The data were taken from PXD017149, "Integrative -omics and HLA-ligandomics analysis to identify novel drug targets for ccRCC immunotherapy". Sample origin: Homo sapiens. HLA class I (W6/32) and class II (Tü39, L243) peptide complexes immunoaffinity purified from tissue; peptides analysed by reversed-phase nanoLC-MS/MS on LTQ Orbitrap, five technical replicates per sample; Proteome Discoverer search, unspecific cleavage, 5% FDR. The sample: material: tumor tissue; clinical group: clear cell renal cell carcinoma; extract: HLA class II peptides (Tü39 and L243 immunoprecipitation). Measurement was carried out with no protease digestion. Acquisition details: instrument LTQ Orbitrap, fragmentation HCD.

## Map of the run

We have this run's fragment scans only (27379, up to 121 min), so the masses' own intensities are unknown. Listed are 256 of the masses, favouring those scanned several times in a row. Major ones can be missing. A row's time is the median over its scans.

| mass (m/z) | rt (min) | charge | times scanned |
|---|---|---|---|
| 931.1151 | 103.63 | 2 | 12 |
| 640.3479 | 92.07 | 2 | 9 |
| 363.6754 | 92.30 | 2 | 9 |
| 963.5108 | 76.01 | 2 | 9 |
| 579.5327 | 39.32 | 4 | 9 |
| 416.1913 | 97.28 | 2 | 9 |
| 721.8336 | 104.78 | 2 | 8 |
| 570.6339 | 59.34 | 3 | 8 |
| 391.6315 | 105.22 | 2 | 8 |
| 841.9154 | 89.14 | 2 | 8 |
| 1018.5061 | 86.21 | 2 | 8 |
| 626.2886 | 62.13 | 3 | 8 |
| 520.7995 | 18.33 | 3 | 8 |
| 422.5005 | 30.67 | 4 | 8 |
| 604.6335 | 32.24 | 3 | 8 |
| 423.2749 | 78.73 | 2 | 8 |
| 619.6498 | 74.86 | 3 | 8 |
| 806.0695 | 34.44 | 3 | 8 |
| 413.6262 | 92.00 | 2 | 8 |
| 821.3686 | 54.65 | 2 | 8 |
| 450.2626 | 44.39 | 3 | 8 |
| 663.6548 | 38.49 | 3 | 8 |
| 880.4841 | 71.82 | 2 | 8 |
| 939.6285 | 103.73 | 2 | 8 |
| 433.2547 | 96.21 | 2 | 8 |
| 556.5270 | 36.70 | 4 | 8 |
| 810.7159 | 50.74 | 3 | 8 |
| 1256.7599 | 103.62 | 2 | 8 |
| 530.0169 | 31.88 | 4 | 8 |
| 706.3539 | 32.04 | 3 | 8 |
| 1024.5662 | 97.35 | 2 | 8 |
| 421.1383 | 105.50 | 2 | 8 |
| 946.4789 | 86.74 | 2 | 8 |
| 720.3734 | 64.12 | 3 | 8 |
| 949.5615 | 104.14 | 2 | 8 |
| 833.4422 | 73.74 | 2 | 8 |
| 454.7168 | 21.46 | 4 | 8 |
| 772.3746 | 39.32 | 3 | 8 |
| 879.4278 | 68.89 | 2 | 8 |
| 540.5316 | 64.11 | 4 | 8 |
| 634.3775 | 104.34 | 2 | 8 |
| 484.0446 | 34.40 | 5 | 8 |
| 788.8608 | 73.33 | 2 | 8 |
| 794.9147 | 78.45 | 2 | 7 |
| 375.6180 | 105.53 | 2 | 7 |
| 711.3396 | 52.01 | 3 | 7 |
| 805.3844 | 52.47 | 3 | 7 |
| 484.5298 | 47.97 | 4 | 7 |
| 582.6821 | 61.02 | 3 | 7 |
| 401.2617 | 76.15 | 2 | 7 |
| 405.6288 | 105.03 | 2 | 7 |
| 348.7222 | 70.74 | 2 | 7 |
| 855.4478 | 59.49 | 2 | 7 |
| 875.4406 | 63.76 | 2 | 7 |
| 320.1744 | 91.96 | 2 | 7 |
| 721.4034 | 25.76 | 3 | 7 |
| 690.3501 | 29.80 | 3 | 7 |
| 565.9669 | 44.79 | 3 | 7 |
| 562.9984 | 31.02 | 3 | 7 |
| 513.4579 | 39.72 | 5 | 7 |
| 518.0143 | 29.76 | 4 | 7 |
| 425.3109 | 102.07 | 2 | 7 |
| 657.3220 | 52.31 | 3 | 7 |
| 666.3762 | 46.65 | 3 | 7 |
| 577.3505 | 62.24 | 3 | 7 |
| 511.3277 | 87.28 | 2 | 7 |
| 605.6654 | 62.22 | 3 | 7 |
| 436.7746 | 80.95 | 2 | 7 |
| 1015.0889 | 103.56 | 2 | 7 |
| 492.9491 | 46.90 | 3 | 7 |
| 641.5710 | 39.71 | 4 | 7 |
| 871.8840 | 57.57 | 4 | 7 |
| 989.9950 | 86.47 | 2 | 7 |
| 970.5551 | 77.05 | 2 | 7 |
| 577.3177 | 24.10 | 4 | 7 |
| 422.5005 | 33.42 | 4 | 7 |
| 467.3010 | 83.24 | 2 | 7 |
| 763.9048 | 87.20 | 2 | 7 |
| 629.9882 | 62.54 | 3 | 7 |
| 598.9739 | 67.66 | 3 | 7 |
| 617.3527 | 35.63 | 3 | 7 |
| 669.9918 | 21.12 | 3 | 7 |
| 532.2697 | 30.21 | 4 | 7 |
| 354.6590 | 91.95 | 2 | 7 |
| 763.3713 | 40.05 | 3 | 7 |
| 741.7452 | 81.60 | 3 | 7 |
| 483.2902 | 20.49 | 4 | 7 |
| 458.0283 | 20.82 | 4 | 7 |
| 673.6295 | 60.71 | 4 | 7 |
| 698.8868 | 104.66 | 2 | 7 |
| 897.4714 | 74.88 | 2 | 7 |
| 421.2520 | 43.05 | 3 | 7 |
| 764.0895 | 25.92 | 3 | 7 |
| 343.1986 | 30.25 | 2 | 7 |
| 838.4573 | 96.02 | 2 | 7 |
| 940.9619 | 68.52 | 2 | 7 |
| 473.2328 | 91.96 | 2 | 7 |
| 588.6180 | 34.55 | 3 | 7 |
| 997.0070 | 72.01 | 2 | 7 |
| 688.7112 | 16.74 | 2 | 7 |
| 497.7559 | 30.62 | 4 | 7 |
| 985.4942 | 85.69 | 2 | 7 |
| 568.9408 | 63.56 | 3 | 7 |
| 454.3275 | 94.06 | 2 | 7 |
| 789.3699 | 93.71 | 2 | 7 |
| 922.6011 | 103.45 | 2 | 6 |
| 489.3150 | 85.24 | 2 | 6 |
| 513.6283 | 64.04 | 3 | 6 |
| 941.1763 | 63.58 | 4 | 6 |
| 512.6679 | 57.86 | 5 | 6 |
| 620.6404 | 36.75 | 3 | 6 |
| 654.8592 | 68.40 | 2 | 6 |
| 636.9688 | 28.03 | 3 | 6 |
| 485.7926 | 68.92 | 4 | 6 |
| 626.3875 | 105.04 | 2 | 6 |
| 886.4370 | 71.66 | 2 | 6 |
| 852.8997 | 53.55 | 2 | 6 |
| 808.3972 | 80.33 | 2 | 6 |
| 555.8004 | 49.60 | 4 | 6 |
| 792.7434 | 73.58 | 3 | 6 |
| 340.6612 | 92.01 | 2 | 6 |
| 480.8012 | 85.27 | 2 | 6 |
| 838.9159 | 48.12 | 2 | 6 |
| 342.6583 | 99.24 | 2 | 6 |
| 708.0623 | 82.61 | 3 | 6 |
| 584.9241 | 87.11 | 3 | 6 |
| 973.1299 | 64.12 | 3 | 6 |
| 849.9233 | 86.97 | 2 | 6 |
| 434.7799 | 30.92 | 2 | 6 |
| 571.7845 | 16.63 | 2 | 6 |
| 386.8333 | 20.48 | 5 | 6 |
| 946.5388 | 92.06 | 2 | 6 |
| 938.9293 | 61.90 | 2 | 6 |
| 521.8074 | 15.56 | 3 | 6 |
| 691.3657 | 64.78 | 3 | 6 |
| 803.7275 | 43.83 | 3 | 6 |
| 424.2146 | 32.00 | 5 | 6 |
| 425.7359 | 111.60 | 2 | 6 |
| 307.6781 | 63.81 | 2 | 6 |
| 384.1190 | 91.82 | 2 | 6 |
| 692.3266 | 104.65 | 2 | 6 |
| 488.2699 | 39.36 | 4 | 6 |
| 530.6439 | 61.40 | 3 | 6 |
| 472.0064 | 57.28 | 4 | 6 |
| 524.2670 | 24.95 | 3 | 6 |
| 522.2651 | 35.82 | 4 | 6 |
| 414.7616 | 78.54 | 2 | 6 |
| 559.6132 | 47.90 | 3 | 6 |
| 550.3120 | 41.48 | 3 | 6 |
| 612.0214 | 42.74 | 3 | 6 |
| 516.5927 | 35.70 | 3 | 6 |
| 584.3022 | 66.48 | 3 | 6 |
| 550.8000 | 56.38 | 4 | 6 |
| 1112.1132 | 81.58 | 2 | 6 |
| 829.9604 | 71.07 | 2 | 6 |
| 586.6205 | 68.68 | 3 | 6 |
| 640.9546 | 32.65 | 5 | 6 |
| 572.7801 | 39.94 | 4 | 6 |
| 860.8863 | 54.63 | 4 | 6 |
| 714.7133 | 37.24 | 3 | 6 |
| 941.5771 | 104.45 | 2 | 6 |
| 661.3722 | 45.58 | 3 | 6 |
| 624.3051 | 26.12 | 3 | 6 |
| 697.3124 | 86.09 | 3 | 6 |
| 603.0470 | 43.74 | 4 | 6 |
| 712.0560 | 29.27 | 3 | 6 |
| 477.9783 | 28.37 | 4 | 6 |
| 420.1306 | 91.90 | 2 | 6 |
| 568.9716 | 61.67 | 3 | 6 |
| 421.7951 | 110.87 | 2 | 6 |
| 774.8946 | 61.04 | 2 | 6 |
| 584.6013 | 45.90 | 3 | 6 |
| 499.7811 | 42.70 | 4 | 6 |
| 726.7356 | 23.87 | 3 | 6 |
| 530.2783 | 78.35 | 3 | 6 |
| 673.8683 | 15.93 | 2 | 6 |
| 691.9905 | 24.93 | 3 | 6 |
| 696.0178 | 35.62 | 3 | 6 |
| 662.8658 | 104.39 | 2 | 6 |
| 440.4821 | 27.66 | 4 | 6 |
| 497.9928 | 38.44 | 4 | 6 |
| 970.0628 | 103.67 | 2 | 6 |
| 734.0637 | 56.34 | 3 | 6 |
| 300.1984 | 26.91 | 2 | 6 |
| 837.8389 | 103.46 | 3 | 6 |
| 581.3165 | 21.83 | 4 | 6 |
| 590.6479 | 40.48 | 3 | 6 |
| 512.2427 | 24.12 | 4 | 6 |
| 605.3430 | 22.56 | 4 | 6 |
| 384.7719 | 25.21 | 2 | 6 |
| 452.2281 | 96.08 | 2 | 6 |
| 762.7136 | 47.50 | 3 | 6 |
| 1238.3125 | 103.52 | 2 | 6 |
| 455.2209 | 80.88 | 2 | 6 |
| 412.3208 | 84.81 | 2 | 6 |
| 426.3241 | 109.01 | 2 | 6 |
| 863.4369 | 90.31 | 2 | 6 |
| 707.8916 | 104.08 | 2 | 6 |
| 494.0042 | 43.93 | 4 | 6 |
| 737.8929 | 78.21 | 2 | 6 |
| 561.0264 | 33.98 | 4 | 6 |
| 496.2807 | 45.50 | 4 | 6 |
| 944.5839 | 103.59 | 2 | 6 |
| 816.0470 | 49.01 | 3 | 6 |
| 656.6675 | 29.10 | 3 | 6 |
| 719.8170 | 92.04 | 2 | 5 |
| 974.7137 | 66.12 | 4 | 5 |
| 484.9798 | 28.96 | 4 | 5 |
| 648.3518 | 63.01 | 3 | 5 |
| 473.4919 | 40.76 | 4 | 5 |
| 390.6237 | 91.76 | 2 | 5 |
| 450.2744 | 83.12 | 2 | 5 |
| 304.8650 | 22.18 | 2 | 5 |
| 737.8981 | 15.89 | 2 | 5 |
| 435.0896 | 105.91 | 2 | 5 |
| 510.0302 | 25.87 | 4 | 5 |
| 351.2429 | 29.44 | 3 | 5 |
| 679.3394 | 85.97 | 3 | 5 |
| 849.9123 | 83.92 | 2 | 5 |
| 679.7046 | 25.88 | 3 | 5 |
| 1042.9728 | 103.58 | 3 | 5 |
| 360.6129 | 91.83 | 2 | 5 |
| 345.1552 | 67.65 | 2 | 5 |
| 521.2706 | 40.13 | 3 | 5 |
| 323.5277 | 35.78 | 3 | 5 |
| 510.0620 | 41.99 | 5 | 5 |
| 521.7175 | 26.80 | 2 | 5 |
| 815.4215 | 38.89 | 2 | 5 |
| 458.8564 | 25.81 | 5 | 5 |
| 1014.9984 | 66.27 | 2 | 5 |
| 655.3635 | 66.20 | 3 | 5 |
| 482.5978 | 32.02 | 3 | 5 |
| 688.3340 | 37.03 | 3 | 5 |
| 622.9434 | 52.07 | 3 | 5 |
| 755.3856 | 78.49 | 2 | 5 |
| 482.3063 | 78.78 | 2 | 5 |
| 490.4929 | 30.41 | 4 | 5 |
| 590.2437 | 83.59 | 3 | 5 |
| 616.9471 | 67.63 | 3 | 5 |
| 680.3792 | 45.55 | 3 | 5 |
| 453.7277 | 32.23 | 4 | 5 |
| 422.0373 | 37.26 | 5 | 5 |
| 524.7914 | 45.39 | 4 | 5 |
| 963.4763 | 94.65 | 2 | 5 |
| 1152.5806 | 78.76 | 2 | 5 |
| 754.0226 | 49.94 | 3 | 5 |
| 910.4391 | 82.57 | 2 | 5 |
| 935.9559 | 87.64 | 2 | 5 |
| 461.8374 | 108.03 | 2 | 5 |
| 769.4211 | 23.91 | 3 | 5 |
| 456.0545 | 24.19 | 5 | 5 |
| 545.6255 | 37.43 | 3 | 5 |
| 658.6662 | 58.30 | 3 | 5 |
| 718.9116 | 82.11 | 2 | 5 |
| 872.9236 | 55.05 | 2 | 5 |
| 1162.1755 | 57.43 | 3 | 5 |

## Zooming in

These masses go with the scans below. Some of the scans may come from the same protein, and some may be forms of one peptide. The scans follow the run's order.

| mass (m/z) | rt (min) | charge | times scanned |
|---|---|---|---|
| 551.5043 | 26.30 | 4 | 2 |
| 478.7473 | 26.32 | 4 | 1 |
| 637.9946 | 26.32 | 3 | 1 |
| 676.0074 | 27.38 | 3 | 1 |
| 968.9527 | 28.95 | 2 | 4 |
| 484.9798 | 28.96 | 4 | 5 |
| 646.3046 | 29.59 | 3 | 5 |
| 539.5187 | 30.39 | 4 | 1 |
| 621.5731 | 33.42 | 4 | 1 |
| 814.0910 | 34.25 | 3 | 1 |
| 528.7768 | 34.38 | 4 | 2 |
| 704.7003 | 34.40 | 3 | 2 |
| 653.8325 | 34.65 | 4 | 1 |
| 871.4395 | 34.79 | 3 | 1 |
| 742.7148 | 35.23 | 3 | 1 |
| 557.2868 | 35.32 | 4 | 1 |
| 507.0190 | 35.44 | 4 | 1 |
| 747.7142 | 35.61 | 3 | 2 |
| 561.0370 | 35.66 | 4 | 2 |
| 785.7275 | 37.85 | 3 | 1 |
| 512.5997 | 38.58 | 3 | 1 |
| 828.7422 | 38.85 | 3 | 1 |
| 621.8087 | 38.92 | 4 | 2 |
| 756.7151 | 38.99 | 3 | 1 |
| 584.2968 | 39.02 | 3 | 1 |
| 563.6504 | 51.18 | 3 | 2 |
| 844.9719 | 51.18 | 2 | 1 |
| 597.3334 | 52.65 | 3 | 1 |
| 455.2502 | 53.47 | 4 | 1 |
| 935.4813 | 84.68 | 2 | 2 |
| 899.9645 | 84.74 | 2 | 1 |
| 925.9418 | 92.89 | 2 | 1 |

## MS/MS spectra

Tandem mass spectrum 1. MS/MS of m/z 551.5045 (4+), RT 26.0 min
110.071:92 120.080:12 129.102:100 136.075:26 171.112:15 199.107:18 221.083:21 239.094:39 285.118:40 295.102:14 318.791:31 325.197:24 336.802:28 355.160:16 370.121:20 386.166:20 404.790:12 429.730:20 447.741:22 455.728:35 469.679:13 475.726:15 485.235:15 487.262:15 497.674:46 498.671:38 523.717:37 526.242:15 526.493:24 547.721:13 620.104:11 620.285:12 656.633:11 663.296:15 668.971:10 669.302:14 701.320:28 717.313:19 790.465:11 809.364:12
Candidate: TPEQWKSHRSYSCQVTHE (90%)
Source protein: Immunoglobulin lambda constant 2 (IGLC2, P0DOY2) (or a close relative)
Peaks accounted for: Imm-H (110.071), Imm-Y (136.075), a2 (171.112), b2 (199.107), y2 (285.118), internal PEQ (355.160), y3 (386.166), y4 (485.235), y17⁴⁺ (526.242), y17⁴⁺ iso1 (526.493), y16³⁺ (668.971), y16³⁺ iso1 (669.302), y17³⁺ (701.320), y12²⁺ (717.313)

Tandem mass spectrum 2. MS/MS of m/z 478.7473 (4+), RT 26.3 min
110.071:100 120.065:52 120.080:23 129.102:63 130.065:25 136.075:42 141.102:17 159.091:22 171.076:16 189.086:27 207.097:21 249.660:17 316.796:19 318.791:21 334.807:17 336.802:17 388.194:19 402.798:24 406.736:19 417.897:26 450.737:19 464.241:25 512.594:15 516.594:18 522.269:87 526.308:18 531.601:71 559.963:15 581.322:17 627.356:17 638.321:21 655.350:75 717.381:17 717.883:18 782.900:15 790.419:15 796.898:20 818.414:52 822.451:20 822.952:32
Candidate: GGARLAEYHAKATEHLST (90%)
Source protein: Apolipoprotein A-I (APOA1, P02647)
Peaks accounted for: Imm-H (110.071), y1 (120.065), Imm-Y (136.075), y2-H2O (189.086), y2 (207.097), b6 (526.308), b15³⁺ (531.601), a7 (627.356), b7-NH3 (638.321), b7 (655.350), a8 (790.419), b15²⁺ (796.898), b8 (818.414)

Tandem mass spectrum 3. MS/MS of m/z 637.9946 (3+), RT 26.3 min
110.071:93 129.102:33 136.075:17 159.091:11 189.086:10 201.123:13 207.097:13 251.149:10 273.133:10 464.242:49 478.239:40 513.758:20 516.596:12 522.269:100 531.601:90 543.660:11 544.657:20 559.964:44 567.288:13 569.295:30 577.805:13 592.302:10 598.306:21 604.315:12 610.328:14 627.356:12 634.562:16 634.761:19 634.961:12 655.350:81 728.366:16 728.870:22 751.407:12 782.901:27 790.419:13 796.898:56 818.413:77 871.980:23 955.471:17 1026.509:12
Same neutral mass as scan 2, at another charge and at about the same time. The peaks in common include scan 2's b7, b8, b15²⁺ and y2.
Candidate: GGARLAEYHAKATEHLST (90%)
Source protein: Apolipoprotein A-I (APOA1, P02647)
Peaks accounted for: Imm-H (110.071), Imm-Y (136.075), y2-H2O (189.086), internal LS (201.123), y2 (207.097), internal HL (251.149), b9²⁺ (478.239), b10²⁺ (513.758), b11-NH3²⁺ (569.295), b11²⁺ (577.805), b12-H2O²⁺ (604.315), a7 (627.356), b7 (655.350), b14²⁺ (728.366), b14²⁺ iso1 (728.870), a8 (790.419), b15²⁺ (796.898), b8 (818.413), b9 (955.471), b10 (1026.509)

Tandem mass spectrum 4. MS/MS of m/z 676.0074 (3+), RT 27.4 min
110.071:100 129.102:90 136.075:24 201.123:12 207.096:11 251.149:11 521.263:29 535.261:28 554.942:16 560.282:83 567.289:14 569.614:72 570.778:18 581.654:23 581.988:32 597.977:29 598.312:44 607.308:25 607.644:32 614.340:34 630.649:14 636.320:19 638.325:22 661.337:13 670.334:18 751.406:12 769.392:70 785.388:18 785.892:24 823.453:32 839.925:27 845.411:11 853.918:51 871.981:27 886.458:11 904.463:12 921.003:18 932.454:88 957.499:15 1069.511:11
Against scan 3, the neutral mass is about 114.04 Da heavier. Shared peaks include that scan's y2. Shifted by that mass, divided by the ion's charge: scan 3's b7 to 769.392 (b8 here), b8 to 932.454 (b9 here), b9 to 1069.511 (b10 here), b9²⁺ to 535.261 (b10²⁺ here), b10²⁺ to 570.778 (b11²⁺ here).
Candidate: NGGARLAEYHAKATEHLST (99%)
Source protein: Apolipoprotein A-I (APOA1, P02647)
Peaks accounted for: Imm-H (110.071), Imm-Y (136.075), internal LS (201.123), y2 (207.096), internal HL (251.149), b10²⁺ (535.261), b11²⁺ (570.778), b13-H2O²⁺ (661.337), b8 (769.392), b15²⁺ (785.388), y14²⁺ (785.892), b16-NH3²⁺ (845.411), b16²⁺ (853.918), y8 (886.458), a9 (904.463), b9 (932.454), y9 (957.499), b10 (1069.511)

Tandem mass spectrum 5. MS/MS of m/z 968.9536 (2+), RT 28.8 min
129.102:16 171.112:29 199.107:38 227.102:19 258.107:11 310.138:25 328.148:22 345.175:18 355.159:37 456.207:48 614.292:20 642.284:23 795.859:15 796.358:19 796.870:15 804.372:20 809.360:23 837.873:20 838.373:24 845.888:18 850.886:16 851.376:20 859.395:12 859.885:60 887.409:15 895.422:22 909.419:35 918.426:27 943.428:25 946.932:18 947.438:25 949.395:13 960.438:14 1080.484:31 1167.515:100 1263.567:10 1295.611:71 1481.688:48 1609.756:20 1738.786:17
Candidate: TPEQWKSHRSYSCQVT (99%)
Source protein: Immunoglobulin lambda constant 2 (IGLC2, P0DOY2) (or a close relative)
Peaks accounted for: a2 (171.112), b2 (199.107), internal PE (227.102), internal EQ (258.107), b3-H2O (310.138), b3 (328.148), internal PEQ (355.159), b4 (456.207), a5 (614.292), b5 (642.284), b13²⁺ (795.859), b13²⁺ iso1 (796.358), y13-NH3²⁺ (796.870), b14-H2O²⁺ (850.886), b14-NH3²⁺ (851.376), b14²⁺ (859.885), b15²⁺ (909.419), y15²⁺ (918.426), y8 (943.428), p-NH3²⁺ (960.438), y9 (1080.484), y10 (1167.515), y11 (1295.611), y12 (1481.688), y13 (1609.756), y14 (1738.786)

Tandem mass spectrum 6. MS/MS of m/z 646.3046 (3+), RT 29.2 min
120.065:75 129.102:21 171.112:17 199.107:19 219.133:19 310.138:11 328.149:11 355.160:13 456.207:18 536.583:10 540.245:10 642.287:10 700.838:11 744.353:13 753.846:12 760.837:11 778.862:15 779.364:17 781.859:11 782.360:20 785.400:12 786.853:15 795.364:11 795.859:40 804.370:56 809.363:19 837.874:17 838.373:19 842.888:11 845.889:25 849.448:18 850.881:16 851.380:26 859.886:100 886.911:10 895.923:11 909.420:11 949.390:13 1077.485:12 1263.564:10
Same neutral mass as scan 5, at another charge and at about the same time. Shared peaks include scan 5's b2, b3, b4, b5, b13²⁺, b14²⁺ and b15²⁺.
Candidate: TPEQWKSHRSYSCQVT (99%)
Source protein: Immunoglobulin lambda constant 2 (IGLC2, P0DOY2) (or a close relative)
Peaks accounted for: y1 (120.065), a2 (171.112), b2 (199.107), y2 (219.133), b3-H2O (310.138), b3 (328.149), internal PEQ (355.160), b4 (456.207), b5 (642.287), b11²⁺ (700.838), b12²⁺ (744.353), b13-H2O²⁺ (786.853), b13²⁺ (795.859), b14-H2O²⁺ (850.881), b14-NH3²⁺ (851.380), b14²⁺ (859.886), b15²⁺ (909.420)

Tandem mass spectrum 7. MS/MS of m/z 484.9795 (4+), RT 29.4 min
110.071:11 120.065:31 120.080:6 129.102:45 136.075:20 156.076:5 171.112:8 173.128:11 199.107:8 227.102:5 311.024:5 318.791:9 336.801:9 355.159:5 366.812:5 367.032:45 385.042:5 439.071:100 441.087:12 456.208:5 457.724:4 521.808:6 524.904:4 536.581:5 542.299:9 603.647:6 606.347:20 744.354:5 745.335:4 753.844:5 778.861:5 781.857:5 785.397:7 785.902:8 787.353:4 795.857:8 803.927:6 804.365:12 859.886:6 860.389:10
Same neutral mass as scan 6, in a different charge state and at about the same time. The peaks in common include that scan's b2, b4, b12²⁺, b13²⁺, b14²⁺ and y1.
Candidate: TPEQWKSHRSYSCQVT (90%)
Source protein: Immunoglobulin lambda constant 2 (IGLC2, P0DOY2) (or a close relative)
Peaks accounted for: Imm-H (110.071), y1 (120.065), Imm-Y (136.075), a2 (171.112), b2 (199.107), internal PEQ (355.159), b4 (456.208), b12²⁺ (744.354), b13²⁺ (795.857), b14²⁺ (859.886), b14²⁺ iso1 (860.389)

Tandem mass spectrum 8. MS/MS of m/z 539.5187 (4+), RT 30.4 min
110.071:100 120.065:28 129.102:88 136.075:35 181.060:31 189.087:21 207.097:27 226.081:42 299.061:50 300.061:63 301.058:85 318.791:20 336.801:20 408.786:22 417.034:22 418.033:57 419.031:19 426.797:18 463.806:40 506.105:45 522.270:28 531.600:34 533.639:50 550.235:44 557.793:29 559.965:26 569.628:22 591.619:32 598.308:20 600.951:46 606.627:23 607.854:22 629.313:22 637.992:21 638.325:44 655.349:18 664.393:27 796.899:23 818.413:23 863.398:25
Candidate: ENGGARLAEYHAKATEHLST (60%)
Source protein: Apolipoprotein A-I (APOA1, P02647), if the peptide is right
Peaks accounted for: Imm-H (110.071), y1 (120.065), Imm-Y (136.075), y2-H2O (189.087), y2 (207.097), b2-H2O (226.081), y11²⁺ (629.313), y18³⁺ (637.992), y18³⁺ iso1 (638.325)

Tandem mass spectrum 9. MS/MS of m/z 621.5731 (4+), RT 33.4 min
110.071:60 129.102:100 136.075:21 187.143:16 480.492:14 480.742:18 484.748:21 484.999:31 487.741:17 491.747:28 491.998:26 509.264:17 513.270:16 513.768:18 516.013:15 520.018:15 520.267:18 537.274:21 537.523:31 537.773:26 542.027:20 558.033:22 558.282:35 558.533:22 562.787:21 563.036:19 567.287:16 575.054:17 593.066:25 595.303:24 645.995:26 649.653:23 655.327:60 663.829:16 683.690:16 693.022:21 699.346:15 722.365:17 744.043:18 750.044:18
Candidate: KENGGARLAEYHAKATEHLSTLS (90%)
Source protein: Apolipoprotein A-I (APOA1, P02647)
Peaks accounted for: Imm-H (110.071), Imm-Y (136.075), b14³⁺ (509.264), b10²⁺ (513.768), b11²⁺ (595.303), b18³⁺ (655.327), b12²⁺ (663.829), b19³⁺ (693.022), b13²⁺ (699.346)

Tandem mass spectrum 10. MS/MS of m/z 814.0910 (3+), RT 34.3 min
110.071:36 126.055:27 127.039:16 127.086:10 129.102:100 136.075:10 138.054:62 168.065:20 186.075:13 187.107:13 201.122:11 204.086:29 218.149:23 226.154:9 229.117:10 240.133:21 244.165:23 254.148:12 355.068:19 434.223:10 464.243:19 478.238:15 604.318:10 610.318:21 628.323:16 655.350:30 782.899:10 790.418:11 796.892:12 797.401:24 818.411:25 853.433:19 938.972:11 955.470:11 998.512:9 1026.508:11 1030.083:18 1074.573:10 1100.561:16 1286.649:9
Against scan 3, the neutral mass is about 528.29 Da heavier. Shared peaks include scan 3's b7, b8, b9, b9²⁺, b10 and b15²⁺.
Candidate: GGARLAEYHAKATEHLSTLSEKA (90%)
Source protein: Apolipoprotein A-I (APOA1, P02647)
Peaks accounted for: Imm-H (110.071), Imm-Y (136.075), y2-NH3 (201.122), y2 (218.149), y4 (434.223), b9²⁺ (478.238), b12-H2O²⁺ (604.318), b7 (655.350), a8 (790.418), b15²⁺ (796.892), b8 (818.411), b16²⁺ (853.433), b18-NH3²⁺ (938.972), b9 (955.470), a10 (998.512), b10 (1026.508), y12 (1286.649)

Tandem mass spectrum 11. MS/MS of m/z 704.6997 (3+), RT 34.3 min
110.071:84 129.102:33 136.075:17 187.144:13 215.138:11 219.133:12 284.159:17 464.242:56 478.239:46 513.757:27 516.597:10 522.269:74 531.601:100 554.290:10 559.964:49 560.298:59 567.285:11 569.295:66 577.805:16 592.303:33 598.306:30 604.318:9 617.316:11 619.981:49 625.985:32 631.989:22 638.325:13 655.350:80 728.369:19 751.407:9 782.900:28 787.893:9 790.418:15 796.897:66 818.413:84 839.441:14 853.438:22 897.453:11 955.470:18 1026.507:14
Against scan 3, the neutral mass is about 200.12 Da heavier. The peaks in common include scan 3's b8, b9, b9²⁺, b10, b10²⁺, b11²⁺, b14²⁺ and b15²⁺.
Candidate: GGARLAEYHAKATEHLSTLS (90%)
Source protein: Apolipoprotein A-I (APOA1, P02647)
Peaks accounted for: Imm-H (110.071), Imm-Y (136.075), internal TL-CO (187.144), internal TL (215.138), y2 (219.133), b9²⁺ (478.239), b10²⁺ (513.757), b11-NH3²⁺ (569.295), b11²⁺ (577.805), b12-H2O²⁺ (604.318), b7-NH3 (638.325), b7 (655.350), b14²⁺ (728.369), b15-H2O²⁺ (787.893), a8 (790.418), b15²⁺ (796.897), b8 (818.413), b16²⁺ (853.438), b9 (955.470), b10 (1026.507)

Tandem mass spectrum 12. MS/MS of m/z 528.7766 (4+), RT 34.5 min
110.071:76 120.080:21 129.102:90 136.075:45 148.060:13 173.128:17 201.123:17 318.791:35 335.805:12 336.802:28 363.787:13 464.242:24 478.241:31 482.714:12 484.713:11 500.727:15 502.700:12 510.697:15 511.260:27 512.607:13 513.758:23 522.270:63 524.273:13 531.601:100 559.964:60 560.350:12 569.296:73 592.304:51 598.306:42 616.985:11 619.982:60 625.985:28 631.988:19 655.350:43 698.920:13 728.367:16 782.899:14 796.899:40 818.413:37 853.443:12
The same neutral mass as scan 11, at another charge and at about the same time. Recurring here: scan 11's b7, b8, b9²⁺, b10²⁺, b14²⁺, b15²⁺ and b16²⁺.
Candidate: GGARLAEYHAKATEHLSTLS (90%)
Source protein: Apolipoprotein A-I (APOA1, P02647)
Peaks accounted for: Imm-H (110.071), Imm-Y (136.075), y2-H2O (201.123), b9²⁺ (478.241), b10²⁺ (513.758), p-H2O⁴⁺ (524.273), b15³⁺ (531.601), b16³⁺ (569.296), b17³⁺ (598.306), b18³⁺ (631.988), b7 (655.350), b14²⁺ (728.367), b15²⁺ (796.899), b8 (818.413), b16²⁺ (853.443)

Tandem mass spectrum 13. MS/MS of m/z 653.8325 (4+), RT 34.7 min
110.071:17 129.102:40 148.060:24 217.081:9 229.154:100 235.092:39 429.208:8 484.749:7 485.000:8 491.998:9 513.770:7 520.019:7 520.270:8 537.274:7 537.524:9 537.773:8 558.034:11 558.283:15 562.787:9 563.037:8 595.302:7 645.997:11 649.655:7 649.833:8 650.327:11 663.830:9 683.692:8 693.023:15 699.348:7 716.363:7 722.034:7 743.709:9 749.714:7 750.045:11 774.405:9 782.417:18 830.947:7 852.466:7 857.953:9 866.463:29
Against scan 9, this peptide measures about 129.04 Da heavier. Shared peaks include scan 9's b10²⁺, b11²⁺, b12²⁺, b13²⁺ and b19³⁺.
Candidate: KENGGARLAEYHAKATEHLSTLSE (90%)
Source protein: Apolipoprotein A-I (APOA1, P02647)
Peaks accounted for: Imm-H (110.071), y1 (148.060), y2-H2O (217.081), y2 (235.092), b4 (429.208), b10²⁺ (513.770), b11²⁺ (595.302), b12²⁺ (663.830), b19³⁺ (693.023), b13²⁺ (699.348), b20³⁺ (722.034)

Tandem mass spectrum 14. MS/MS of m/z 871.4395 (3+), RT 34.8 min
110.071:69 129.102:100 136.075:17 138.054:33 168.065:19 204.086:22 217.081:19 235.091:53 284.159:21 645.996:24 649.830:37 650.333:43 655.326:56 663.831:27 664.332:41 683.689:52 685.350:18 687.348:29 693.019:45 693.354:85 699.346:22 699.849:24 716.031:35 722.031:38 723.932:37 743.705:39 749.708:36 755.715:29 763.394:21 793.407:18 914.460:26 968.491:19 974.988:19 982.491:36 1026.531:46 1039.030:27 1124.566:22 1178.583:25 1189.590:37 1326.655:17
Same neutral mass as scan 13, in a different charge state and at about the same time. The peaks in common include scan 13's b12²⁺, b13²⁺ and y2.
Candidate: KENGGARLAEYHAKATEHLSTLSE (90%)
Source protein: Apolipoprotein A-I (APOA1, P02647)
Peaks accounted for: Imm-H (110.071), Imm-Y (136.075), y2-H2O (217.081), y2 (235.091), b12-NH3²⁺ (655.326), b12²⁺ (663.831), b12²⁺ iso1 (664.332), b13²⁺ (699.346), b13²⁺ iso1 (699.849), b14²⁺ (763.394), b18²⁺ (982.491), b10 (1026.531), b19²⁺ (1039.030), b21-NH3²⁺ (1124.566), b11 (1189.590), b12 (1326.655)

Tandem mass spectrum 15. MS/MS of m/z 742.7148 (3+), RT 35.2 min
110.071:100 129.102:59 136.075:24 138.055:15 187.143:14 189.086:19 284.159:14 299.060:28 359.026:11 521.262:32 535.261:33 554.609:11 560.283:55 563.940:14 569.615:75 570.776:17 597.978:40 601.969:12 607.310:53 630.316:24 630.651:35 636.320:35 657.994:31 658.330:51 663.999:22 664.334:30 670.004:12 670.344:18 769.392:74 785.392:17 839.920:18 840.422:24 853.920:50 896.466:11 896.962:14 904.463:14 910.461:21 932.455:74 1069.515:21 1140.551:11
Compared with scan 12, this peptide measures about 114.05 Da heavier. Moved by the same mass, divided by the ion's charge: scan 12's b7 to 769.392 (b8 here), b8 to 932.455 (b9 here), b9²⁺ to 535.261 (b10²⁺ here), b10²⁺ to 570.776 (b11²⁺ here), b14²⁺ to 785.392 (b15²⁺ here).
Candidate: NGGARLAEYHAKATEHLSTLS (90%)
Source protein: Apolipoprotein A-I (APOA1, P02647)
Peaks accounted for: Imm-H (110.071), Imm-Y (136.075), b10²⁺ (535.261), b11²⁺ (570.776), b13²⁺ (670.344), b8 (769.392), b15²⁺ (785.392), b16²⁺ (853.920), a9 (904.463), b17²⁺ (910.461), b9 (932.455), b10 (1069.515), b11 (1140.551)

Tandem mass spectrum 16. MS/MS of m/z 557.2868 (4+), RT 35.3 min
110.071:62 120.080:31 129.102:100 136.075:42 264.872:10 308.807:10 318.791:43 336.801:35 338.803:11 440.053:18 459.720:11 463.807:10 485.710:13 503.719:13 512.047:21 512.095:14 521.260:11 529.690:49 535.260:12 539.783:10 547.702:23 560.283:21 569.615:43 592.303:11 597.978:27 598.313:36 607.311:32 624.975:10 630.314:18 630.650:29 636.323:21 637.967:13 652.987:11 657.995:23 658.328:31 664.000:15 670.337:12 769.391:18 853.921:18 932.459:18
The same neutral mass as scan 15, at another charge and at about the same time. The peaks in common include that scan's b8, b9, b10²⁺, b13²⁺ and b16²⁺.
Candidate: NGGARLAEYHAKATEHLSTLS (90%)
Source protein: Apolipoprotein A-I (APOA1, P02647)
Peaks accounted for: Imm-H (110.071), Imm-Y (136.075), b10²⁺ (535.260), b16³⁺ (569.615), b17³⁺ (607.311), b18³⁺ (636.323), b13²⁺ (670.337), b8 (769.391), b16²⁺ (853.921), b9 (932.459)

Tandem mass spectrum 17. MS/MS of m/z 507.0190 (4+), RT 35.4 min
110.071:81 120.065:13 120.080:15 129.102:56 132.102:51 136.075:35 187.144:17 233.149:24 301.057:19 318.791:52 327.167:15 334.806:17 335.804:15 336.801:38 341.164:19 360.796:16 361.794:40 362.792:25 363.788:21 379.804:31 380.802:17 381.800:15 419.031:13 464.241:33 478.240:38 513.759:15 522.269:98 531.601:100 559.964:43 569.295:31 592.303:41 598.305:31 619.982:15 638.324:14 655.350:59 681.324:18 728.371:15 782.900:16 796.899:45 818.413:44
Compared with scan 11, the neutral mass is about 87.03 Da lighter. Shared peaks include that scan's b7, b8, b9²⁺, b10²⁺, b14²⁺ and b15²⁺. Moved by the same mass: that scan's y2 to 132.102 (y1 here).
Candidate: GGARLAEYHAKATEHLSTL (99%)
Source protein: Apolipoprotein A-I (APOA1, P02647)
Peaks accounted for: Imm-H (110.071), y1 (132.102), Imm-Y (136.075), y2 (233.149), b9²⁺ (478.240), b10²⁺ (513.759), b15³⁺ (531.601), b16³⁺ (569.295), b17³⁺ (598.305), b7-NH3 (638.324), b7 (655.350), b14²⁺ (728.371), b15²⁺ (796.899), b8 (818.413)

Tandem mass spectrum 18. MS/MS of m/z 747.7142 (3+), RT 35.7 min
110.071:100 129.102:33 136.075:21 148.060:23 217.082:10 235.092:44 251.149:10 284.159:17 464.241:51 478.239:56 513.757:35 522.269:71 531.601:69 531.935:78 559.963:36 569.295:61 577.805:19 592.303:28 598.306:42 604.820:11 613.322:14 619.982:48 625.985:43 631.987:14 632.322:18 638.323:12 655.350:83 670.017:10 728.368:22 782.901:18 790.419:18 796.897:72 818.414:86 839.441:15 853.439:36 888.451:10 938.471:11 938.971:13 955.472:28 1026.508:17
Relative to scan 12, the neutral mass is about 129.04 Da heavier. The peaks in common include that scan's b7, b8, b9²⁺, b10²⁺, b14²⁺, b15²⁺ and b16²⁺.
Candidate: GGARLAEYHAKATEHLSTLSE (99%)
Source protein: Apolipoprotein A-I (APOA1, P02647)
Peaks accounted for: Imm-H (110.071), Imm-Y (136.075), y1 (148.060), y2-H2O (217.082), y2 (235.092), internal HL (251.149), b9²⁺ (478.239), b10²⁺ (513.757), b11-NH3²⁺ (569.295), b11²⁺ (577.805), b12²⁺ (613.322), b7-NH3 (638.323), b7 (655.350), b14²⁺ (728.368), a8 (790.419), b15²⁺ (796.897), b8 (818.414), b16²⁺ (853.439), b18-H2O²⁺ (938.471), b18-NH3²⁺ (938.971), b9 (955.472), b10 (1026.508)

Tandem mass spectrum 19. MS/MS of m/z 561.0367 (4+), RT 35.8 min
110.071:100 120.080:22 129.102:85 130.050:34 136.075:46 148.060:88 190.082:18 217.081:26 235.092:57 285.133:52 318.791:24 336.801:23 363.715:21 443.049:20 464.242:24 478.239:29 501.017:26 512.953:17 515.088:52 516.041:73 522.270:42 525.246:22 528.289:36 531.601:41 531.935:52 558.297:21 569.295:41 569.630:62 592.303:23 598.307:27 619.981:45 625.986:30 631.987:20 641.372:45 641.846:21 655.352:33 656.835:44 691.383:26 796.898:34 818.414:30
Same neutral mass as scan 18, in a different charge state and at about the same time. Recurring here: scan 18's b7, b8, b9²⁺, b15²⁺, y1 and y2.
Candidate: GGARLAEYHAKATEHLSTLSE (90%)
Source protein: Apolipoprotein A-I (APOA1, P02647)
Peaks accounted for: Imm-H (110.071), y1-H2O (130.050), Imm-Y (136.075), y1 (148.060), y2-H2O (217.081), y2 (235.092), b9²⁺ (478.239), b15³⁺ (531.601), b15³⁺ iso1 (531.935), b16³⁺ (569.295), b16³⁺ iso1 (569.630), b17³⁺ (598.307), b18³⁺ (631.987), b7 (655.352), b15²⁺ (796.898), b8 (818.414)

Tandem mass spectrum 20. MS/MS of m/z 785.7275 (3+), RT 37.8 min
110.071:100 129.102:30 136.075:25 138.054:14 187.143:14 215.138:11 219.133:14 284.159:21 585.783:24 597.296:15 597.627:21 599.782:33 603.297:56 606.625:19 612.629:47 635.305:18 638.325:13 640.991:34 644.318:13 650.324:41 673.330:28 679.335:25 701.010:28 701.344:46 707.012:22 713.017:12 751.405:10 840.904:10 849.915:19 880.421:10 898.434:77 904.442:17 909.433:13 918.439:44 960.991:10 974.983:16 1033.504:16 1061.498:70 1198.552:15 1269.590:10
Relative to scan 15, the neutral mass is about 129.04 Da heavier. Shifted by that mass, divided by the ion's charge: scan 15's b8 to 898.434 (b9 here), b9 to 1061.498 (b10 here), b10 to 1198.552 (b11 here), b10²⁺ to 599.782 (b11²⁺ here), b11 to 1269.590 (b12 here).
Candidate: ENGGARLAEYHAKATEHLSTLS (90%)
Source protein: Apolipoprotein A-I (APOA1, P02647)
Peaks accounted for: Imm-H (110.071), Imm-Y (136.075), internal TL-CO (187.143), internal TL (215.138), y2 (219.133), b11²⁺ (599.782), b12²⁺ (635.305), b16-H2O²⁺ (840.904), b16²⁺ (849.915), b9-H2O (880.421), b9 (898.434), b17-H2O²⁺ (909.433), b17²⁺ (918.439), b18²⁺ (974.983), a10 (1033.504), b10 (1061.498), b11 (1198.552), b12 (1269.590)

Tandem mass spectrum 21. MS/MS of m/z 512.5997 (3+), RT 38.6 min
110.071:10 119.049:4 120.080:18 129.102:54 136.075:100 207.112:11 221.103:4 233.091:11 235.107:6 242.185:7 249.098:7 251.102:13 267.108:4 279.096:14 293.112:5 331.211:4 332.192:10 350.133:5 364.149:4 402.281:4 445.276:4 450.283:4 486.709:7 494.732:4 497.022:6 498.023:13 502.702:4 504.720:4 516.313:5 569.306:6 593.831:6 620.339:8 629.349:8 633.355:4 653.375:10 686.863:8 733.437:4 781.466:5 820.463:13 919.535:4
Candidate: YDAYELKHALKGAG (99%)
Source protein: Annexin A5 (ANXA5, P08758)
Peaks accounted for: Imm-H (110.071), Imm-Y (136.075), internal AY-CO (207.112), internal AY (235.107), internal LK (242.185), a2 (251.102), b2 (279.096), internal YE (293.112), y4 (332.192), b3 (350.133), internal AYE (364.149), y5 (445.276), internal LKHA (450.283), y6 (516.313), y11²⁺ (593.831), y12-H2O²⁺ (620.339), y12²⁺ (629.349), y7 (653.375), y13²⁺ (686.863), y8 (781.466)

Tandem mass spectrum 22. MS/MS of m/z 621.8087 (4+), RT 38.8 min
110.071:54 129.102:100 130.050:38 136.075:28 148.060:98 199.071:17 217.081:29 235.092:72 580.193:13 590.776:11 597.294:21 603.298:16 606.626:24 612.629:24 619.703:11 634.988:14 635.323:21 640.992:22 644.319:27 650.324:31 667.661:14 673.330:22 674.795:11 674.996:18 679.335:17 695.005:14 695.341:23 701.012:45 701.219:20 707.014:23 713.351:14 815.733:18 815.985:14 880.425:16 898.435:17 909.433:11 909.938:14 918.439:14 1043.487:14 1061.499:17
Relative to scan 14, this peptide measures about 128.09 Da lighter. The peaks in common include scan 14's y2. Moved by the same mass, divided by the ion's charge: scan 14's b10 to 898.435 (b9 here), b11 to 1061.499 (b10 here), b18²⁺ to 918.439 (b17²⁺ here).
Candidate: ENGGARLAEYHAKATEHLSTLSE (90%)
Source protein: Apolipoprotein A-I (APOA1, P02647)
Peaks accounted for: Imm-H (110.071), y1-H2O (130.050), Imm-Y (136.075), y1 (148.060), y2-H2O (217.081), y2 (235.092), b11-H2O²⁺ (590.776), b17³⁺ (612.629), y12-NH3²⁺ (635.323), b18³⁺ (650.324), b19³⁺ (679.335), b9-H2O (880.425), b9 (898.435), b17-H2O²⁺ (909.433), b17-H2O²⁺ iso1 (909.938), b17²⁺ (918.439), b10-H2O (1043.487), b10 (1061.499)

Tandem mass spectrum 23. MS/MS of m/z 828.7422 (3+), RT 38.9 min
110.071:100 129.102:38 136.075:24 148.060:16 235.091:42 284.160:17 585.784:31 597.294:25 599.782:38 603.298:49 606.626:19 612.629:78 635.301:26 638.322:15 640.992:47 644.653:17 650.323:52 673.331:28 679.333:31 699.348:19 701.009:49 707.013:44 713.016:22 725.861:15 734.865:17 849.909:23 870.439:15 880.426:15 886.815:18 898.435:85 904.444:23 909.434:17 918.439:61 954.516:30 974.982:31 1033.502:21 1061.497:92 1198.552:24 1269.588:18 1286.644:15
Same neutral mass as scan 22, in a different charge state and at about the same time. The peaks in common include scan 22's b9, b10, b17²⁺, y1 and y2.
Candidate: ENGGARLAEYHAKATEHLSTLSE (99%)
Source protein: Apolipoprotein A-I (APOA1, P02647)
Peaks accounted for: Imm-H (110.071), Imm-Y (136.075), y1 (148.060), y2 (235.091), b11²⁺ (599.782), b12²⁺ (635.301), b13²⁺ (699.348), b14-H2O²⁺ (725.861), b14²⁺ (734.865), b16²⁺ (849.909), a9 (870.439), b9-H2O (880.426), b9 (898.435), b17-H2O²⁺ (909.434), b17²⁺ (918.439), b18²⁺ (974.982), a10 (1033.502), b10 (1061.497), b11 (1198.552), b12 (1269.588), y12 (1286.644)

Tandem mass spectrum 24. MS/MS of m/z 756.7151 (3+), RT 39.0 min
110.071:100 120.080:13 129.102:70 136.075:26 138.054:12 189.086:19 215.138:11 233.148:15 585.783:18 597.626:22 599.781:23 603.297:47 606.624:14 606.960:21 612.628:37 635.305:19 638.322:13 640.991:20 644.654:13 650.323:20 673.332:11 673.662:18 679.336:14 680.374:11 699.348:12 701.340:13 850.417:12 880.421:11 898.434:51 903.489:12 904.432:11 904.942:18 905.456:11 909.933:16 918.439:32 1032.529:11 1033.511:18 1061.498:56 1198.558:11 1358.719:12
Compared with scan 20, this peptide measures about 87.04 Da lighter. Recurring here: scan 20's b9, b10, b11, b11²⁺, b12²⁺ and b17²⁺.
Candidate: ENGGARLAEYHAKATEHLSTL (90%)
Source protein: Apolipoprotein A-I (APOA1, P02647)
Peaks accounted for: Imm-H (110.071), Imm-Y (136.075), internal ST (189.086), y2-H2O (215.138), y2 (233.148), b11²⁺ (599.781), b12²⁺ (635.305), b13²⁺ (699.348), b9-H2O (880.421), b9 (898.434), b17-NH3²⁺ (909.933), b17²⁺ (918.439), b10 (1061.498), b11 (1198.558)

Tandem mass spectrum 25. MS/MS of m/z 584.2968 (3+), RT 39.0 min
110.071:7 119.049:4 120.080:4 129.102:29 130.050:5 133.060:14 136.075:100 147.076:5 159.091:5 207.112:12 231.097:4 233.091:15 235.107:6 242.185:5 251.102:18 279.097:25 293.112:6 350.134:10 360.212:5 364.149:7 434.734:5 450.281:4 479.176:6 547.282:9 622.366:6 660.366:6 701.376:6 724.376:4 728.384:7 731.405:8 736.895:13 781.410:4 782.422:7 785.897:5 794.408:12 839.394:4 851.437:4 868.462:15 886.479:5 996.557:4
Against scan 21, the neutral mass is about 215.09 Da heavier. Shared peaks include that scan's b2 and b3. Shifted by that mass: that scan's y4 to 547.282 (y6 here), y5 to 660.366 (y7 here), y6 to 731.405 (y8 here), y7 to 868.462 (y9 here), y8 to 996.557 (y10 here).
Candidate: YDAYELKHALKGAGTN (99%)
Source protein: Annexin A5 (ANXA5, P08758)
Peaks accounted for: Imm-H (110.071), y1 (133.060), Imm-Y (136.075), internal AY-CO (207.112), internal AY (235.107), internal LK (242.185), a2 (251.102), b2 (279.097), internal YE (293.112), b3 (350.134), internal AYE (364.149), y9²⁺ (434.734), internal LKHA (450.281), internal DAYE (479.176), y6 (547.282), y7 (660.366), y13²⁺ (701.376), y14-NH3²⁺ (728.384), y8 (731.405), y14²⁺ (736.895), y15-NH3²⁺ (785.897), y15²⁺ (794.408), y9-NH3 (851.437), y9 (868.462), y10 (996.557)

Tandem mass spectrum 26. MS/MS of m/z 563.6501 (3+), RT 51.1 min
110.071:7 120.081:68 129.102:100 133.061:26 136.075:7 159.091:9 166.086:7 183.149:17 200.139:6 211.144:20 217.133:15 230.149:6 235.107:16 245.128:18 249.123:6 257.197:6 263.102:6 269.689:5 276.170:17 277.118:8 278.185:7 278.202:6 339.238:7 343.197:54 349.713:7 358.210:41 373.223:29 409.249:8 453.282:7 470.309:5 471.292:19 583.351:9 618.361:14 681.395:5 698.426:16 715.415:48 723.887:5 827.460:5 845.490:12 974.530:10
Candidate: KKVNIDFEPFKPIN (99%)
Source protein: Eukaryotic peptide chain release factor subunit 1 (ETF1, P62495)
Peaks accounted for: Imm-F (120.081), b2²⁺ (129.102), y1 (133.061), internal PI-CO (183.149), internal PI (211.144), internal PF-CO (217.133), internal DF-CO (235.107), internal PF (245.128), internal FE-CO (249.123), b2 (257.197), internal DF (263.102), internal FK (276.170), internal FE (277.118), b3-NH3 (339.238), y3 (343.197), b6²⁺ (349.713), y6²⁺ (358.210), internal PFK (373.223), b4-NH3 (453.282), b4 (470.309), y4 (471.292), y5 (618.361), b6-NH3 (681.395), y6 (715.415), b7 (845.490), b8 (974.530)

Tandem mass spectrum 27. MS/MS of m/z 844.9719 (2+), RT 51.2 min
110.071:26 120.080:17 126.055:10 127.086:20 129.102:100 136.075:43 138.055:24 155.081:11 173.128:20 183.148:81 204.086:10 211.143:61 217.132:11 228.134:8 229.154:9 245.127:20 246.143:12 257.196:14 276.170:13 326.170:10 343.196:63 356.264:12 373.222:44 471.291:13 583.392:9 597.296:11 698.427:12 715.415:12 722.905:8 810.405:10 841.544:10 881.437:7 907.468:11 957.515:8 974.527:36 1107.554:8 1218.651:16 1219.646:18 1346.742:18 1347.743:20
The same neutral mass as scan 26, in a different charge state and at about the same time. Recurring here: scan 26's b2, b8, y3, y4 and y6.
Candidate: KKVNIDFEPFKPIN (99%)
Source protein: Eukaryotic peptide chain release factor subunit 1 (ETF1, P62495)
Peaks accounted for: Imm-F (120.080), y2-H2O (228.134), y2 (246.143), b2 (257.196), y3-NH3 (326.170), y3 (343.196), b3 (356.264), internal PFK (373.222), y4 (471.291), b5 (583.392), y6 (715.415), b8 (974.527), b10 (1218.651), b10 iso1 (1219.646), b11 (1346.742), b11 iso1 (1347.743)

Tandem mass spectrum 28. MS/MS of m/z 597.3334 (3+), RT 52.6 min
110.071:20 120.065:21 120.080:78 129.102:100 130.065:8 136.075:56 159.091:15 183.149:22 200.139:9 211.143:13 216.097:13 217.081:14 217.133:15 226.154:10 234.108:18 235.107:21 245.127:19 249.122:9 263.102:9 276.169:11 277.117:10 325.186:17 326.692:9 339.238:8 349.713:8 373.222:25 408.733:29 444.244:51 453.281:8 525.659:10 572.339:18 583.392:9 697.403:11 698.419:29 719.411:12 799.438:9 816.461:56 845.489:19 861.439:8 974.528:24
Relative to scan 27, this peptide measures about 101.05 Da heavier. Shared peaks include scan 27's b5 and b8. Moved by the same mass: that scan's y3 to 444.244 (y4 here), y4 to 572.339 (y5 here), y6 to 816.461 (y7 here).
Candidate: KKVNIDFEPFKPINT (99%)
Source protein: Eukaryotic peptide chain release factor subunit 1 (ETF1, P62495)
Peaks accounted for: y1 (120.065), Imm-F (120.080), b2²⁺ (129.102), internal PI-CO (183.149), internal PI (211.143), y2-H2O (216.097), y2-NH3 (217.081), internal PF-CO (217.133), internal KP (226.154), y2 (234.108), internal DF-CO (235.107), internal PF (245.127), internal FE-CO (249.122), internal DF (263.102), internal FK (276.169), internal FE (277.117), internal PIN (325.186), b3-NH3 (339.238), b6²⁺ (349.713), internal PFK (373.222), y7²⁺ (408.733), y4 (444.244), b4-NH3 (453.281), y5 (572.339), b5 (583.392), internal PFKPIN (697.403), b6 (698.419), y6 (719.411), y7-NH3 (799.438), y7 (816.461), b7 (845.489), b8 (974.528)

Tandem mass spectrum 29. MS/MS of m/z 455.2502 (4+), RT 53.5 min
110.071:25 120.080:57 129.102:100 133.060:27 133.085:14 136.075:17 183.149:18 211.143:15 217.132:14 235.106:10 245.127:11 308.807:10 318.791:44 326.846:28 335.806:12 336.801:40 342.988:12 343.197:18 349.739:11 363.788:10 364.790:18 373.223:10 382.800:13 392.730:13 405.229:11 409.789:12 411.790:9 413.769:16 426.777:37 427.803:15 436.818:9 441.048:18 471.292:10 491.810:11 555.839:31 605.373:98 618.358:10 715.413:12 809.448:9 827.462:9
Compared with scan 27, this peptide measures about 129.04 Da heavier. The peaks in common include that scan's y3, y4 and y6.
Candidate: EKKVNIDFEPFKPIN (90%)
Source protein: Eukaryotic peptide chain release factor subunit 1 (ETF1, P62495)
Peaks accounted for: Imm-F (120.080), y1 (133.060), y3 (343.197), b7-H2O²⁺ (405.229), y4 (471.292), y5 (618.358), y6 (715.413), b7-H2O (809.448), b7 (827.462)

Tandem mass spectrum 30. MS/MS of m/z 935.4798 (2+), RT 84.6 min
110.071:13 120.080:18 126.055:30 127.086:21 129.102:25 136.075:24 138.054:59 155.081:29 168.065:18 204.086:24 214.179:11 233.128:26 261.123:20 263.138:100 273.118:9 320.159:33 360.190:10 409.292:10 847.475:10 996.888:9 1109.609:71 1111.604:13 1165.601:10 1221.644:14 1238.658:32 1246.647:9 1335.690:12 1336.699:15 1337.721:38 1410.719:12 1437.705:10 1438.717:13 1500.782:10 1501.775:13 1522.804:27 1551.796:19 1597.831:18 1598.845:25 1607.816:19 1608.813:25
Candidate: ASNPYVEPRFLYLGPF (99%)
Source protein: Cadherin-6 (CDH6, P55285)
Peaks accounted for: Imm-F (120.080), internal GP-CO (127.086), Imm-Y (136.075), internal GP (155.081), internal PY-CO (233.128), internal PY (261.123), y2 (263.138), b3 (273.118), y3 (320.159), internal PYV (360.190), y9 (1109.609), y10 (1238.658), y11 (1337.721), b12 (1437.705), b12 iso1 (1438.717), y12 (1500.782), y12 iso1 (1501.775), y13 (1597.831), y13 iso1 (1598.845), b14 (1607.816), b14 iso1 (1608.813)

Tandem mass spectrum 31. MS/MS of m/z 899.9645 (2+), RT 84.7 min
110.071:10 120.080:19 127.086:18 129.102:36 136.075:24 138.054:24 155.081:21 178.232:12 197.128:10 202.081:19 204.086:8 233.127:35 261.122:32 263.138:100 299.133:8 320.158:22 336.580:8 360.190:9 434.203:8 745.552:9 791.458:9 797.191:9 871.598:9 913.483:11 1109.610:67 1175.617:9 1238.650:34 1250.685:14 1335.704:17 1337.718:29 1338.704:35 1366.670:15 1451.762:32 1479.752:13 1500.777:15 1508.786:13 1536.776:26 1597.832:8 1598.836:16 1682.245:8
Relative to scan 30, the neutral mass is about 71.03 Da lighter. Recurring here: that scan's y2, y3, y9, y10, y11, y12 and y13. Shifted by that mass: that scan's b3 to 202.081 (b2 here), b12 to 1366.670 (b11 here), b14 to 1536.776 (b13 here).
Candidate: SNPYVEPRFLYLGPF (99%)
Source protein: Cadherin-6 (CDH6, P55285)
Peaks accounted for: Imm-F (120.080), internal GP-CO (127.086), Imm-Y (136.075), internal GP (155.081), b2 (202.081), internal PY-CO (233.127), internal PY (261.122), y2 (263.138), b3 (299.133), y3 (320.158), internal PYV (360.190), y9 (1109.610), y10 (1238.650), y11 (1337.718), b11 (1366.670), a12 (1451.762), b12 (1479.752), y12 (1500.777), a13 (1508.786), b13 (1536.776), y13 (1597.832), y13 iso1 (1598.836)

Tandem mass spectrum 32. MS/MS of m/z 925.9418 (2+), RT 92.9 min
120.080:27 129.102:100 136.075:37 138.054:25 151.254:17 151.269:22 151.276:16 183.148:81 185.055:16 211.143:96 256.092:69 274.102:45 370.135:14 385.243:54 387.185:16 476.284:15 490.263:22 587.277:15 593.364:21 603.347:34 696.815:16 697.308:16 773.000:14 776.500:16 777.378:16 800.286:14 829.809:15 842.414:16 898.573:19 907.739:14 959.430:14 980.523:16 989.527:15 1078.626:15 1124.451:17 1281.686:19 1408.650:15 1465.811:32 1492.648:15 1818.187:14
Candidate: no reliable match

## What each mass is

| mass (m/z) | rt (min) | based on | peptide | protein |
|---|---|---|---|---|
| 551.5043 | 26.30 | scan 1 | TPEQWKSHRSYSCQVTHE | IGLC2 (or a close relative) |
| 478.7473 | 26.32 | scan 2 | GGARLAEYHAKATEHLST | APOA1 |
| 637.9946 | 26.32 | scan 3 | GGARLAEYHAKATEHLST | APOA1 |
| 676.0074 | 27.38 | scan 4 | NGGARLAEYHAKATEHLST | APOA1 |
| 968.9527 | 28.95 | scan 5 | TPEQWKSHRSYSCQVT | IGLC2 (or a close relative) |
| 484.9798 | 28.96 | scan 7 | TPEQWKSHRSYSCQVT | IGLC2 (or a close relative) |
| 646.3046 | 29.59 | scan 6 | TPEQWKSHRSYSCQVT | IGLC2 (or a close relative) |
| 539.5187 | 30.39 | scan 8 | ENGGARLAEYHAKATEHLST (uncertain) | APOA1, if the peptide is right |
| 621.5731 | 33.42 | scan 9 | KENGGARLAEYHAKATEHLSTLS | APOA1 |
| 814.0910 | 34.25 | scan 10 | GGARLAEYHAKATEHLSTLSEKA | APOA1 |
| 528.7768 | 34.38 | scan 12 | GGARLAEYHAKATEHLSTLS | APOA1 |
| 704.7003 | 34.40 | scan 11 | GGARLAEYHAKATEHLSTLS | APOA1 |
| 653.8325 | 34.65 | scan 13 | KENGGARLAEYHAKATEHLSTLSE | APOA1 |
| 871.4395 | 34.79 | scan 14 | KENGGARLAEYHAKATEHLSTLSE | APOA1 |
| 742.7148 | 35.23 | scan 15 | NGGARLAEYHAKATEHLSTLS | APOA1 |
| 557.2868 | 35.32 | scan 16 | NGGARLAEYHAKATEHLSTLS | APOA1 |
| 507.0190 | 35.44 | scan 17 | GGARLAEYHAKATEHLSTL | APOA1 |
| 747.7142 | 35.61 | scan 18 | GGARLAEYHAKATEHLSTLSE | APOA1 |
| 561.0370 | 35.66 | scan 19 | GGARLAEYHAKATEHLSTLSE | APOA1 |
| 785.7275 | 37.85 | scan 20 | ENGGARLAEYHAKATEHLSTLS | APOA1 |
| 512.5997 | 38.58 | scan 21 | YDAYELKHALKGAG | ANXA5 |
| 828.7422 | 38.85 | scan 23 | ENGGARLAEYHAKATEHLSTLSE | APOA1 |
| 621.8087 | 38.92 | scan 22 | ENGGARLAEYHAKATEHLSTLSE | APOA1 |
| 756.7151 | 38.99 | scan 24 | ENGGARLAEYHAKATEHLSTL | APOA1 |
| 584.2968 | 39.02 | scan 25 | YDAYELKHALKGAGTN | ANXA5 |
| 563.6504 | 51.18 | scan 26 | KKVNIDFEPFKPIN | ETF1 |
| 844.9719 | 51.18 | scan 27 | KKVNIDFEPFKPIN | ETF1 |
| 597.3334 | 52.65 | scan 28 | KKVNIDFEPFKPINT | ETF1 |
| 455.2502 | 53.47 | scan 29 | EKKVNIDFEPFKPIN | ETF1 |
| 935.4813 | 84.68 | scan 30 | ASNPYVEPRFLYLGPF | CDH6 |
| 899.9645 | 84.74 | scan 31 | SNPYVEPRFLYLGPF | CDH6 |
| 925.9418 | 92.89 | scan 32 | not assigned | - |

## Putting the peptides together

- Scans 1, 5, 6 and 7: 2 peptides of Immunoglobulin lambda constant 2 (IGLC2, P0DOY2). These scans cover residues 75-92 of its 106 residues. Each could also come from a close relative.
- Scans 2, 3, 4, 9, 10, 11, 12, 13, 14, 15, 16, 17, 18, 19, 20, 22, 23 and 24: 12 peptides of Apolipoprotein A-I (APOA1, P02647). These scans cover residues 206-231 of its 267 residues. Scan 8 may belong here too.
- Scans 21 and 25: 2 peptides of Annexin A5 (ANXA5, P08758). These scans cover residues 91-106 of its 320 residues.
- Scans 26, 27, 28 and 29: 3 peptides of Eukaryotic peptide chain release factor subunit 1 (ETF1, P62495). These scans cover residues 107-122 of its 437 residues.
- Scans 30 and 31: 2 peptides of Cadherin-6 (CDH6, P55285). These scans cover residues 349-364 of its 790 residues.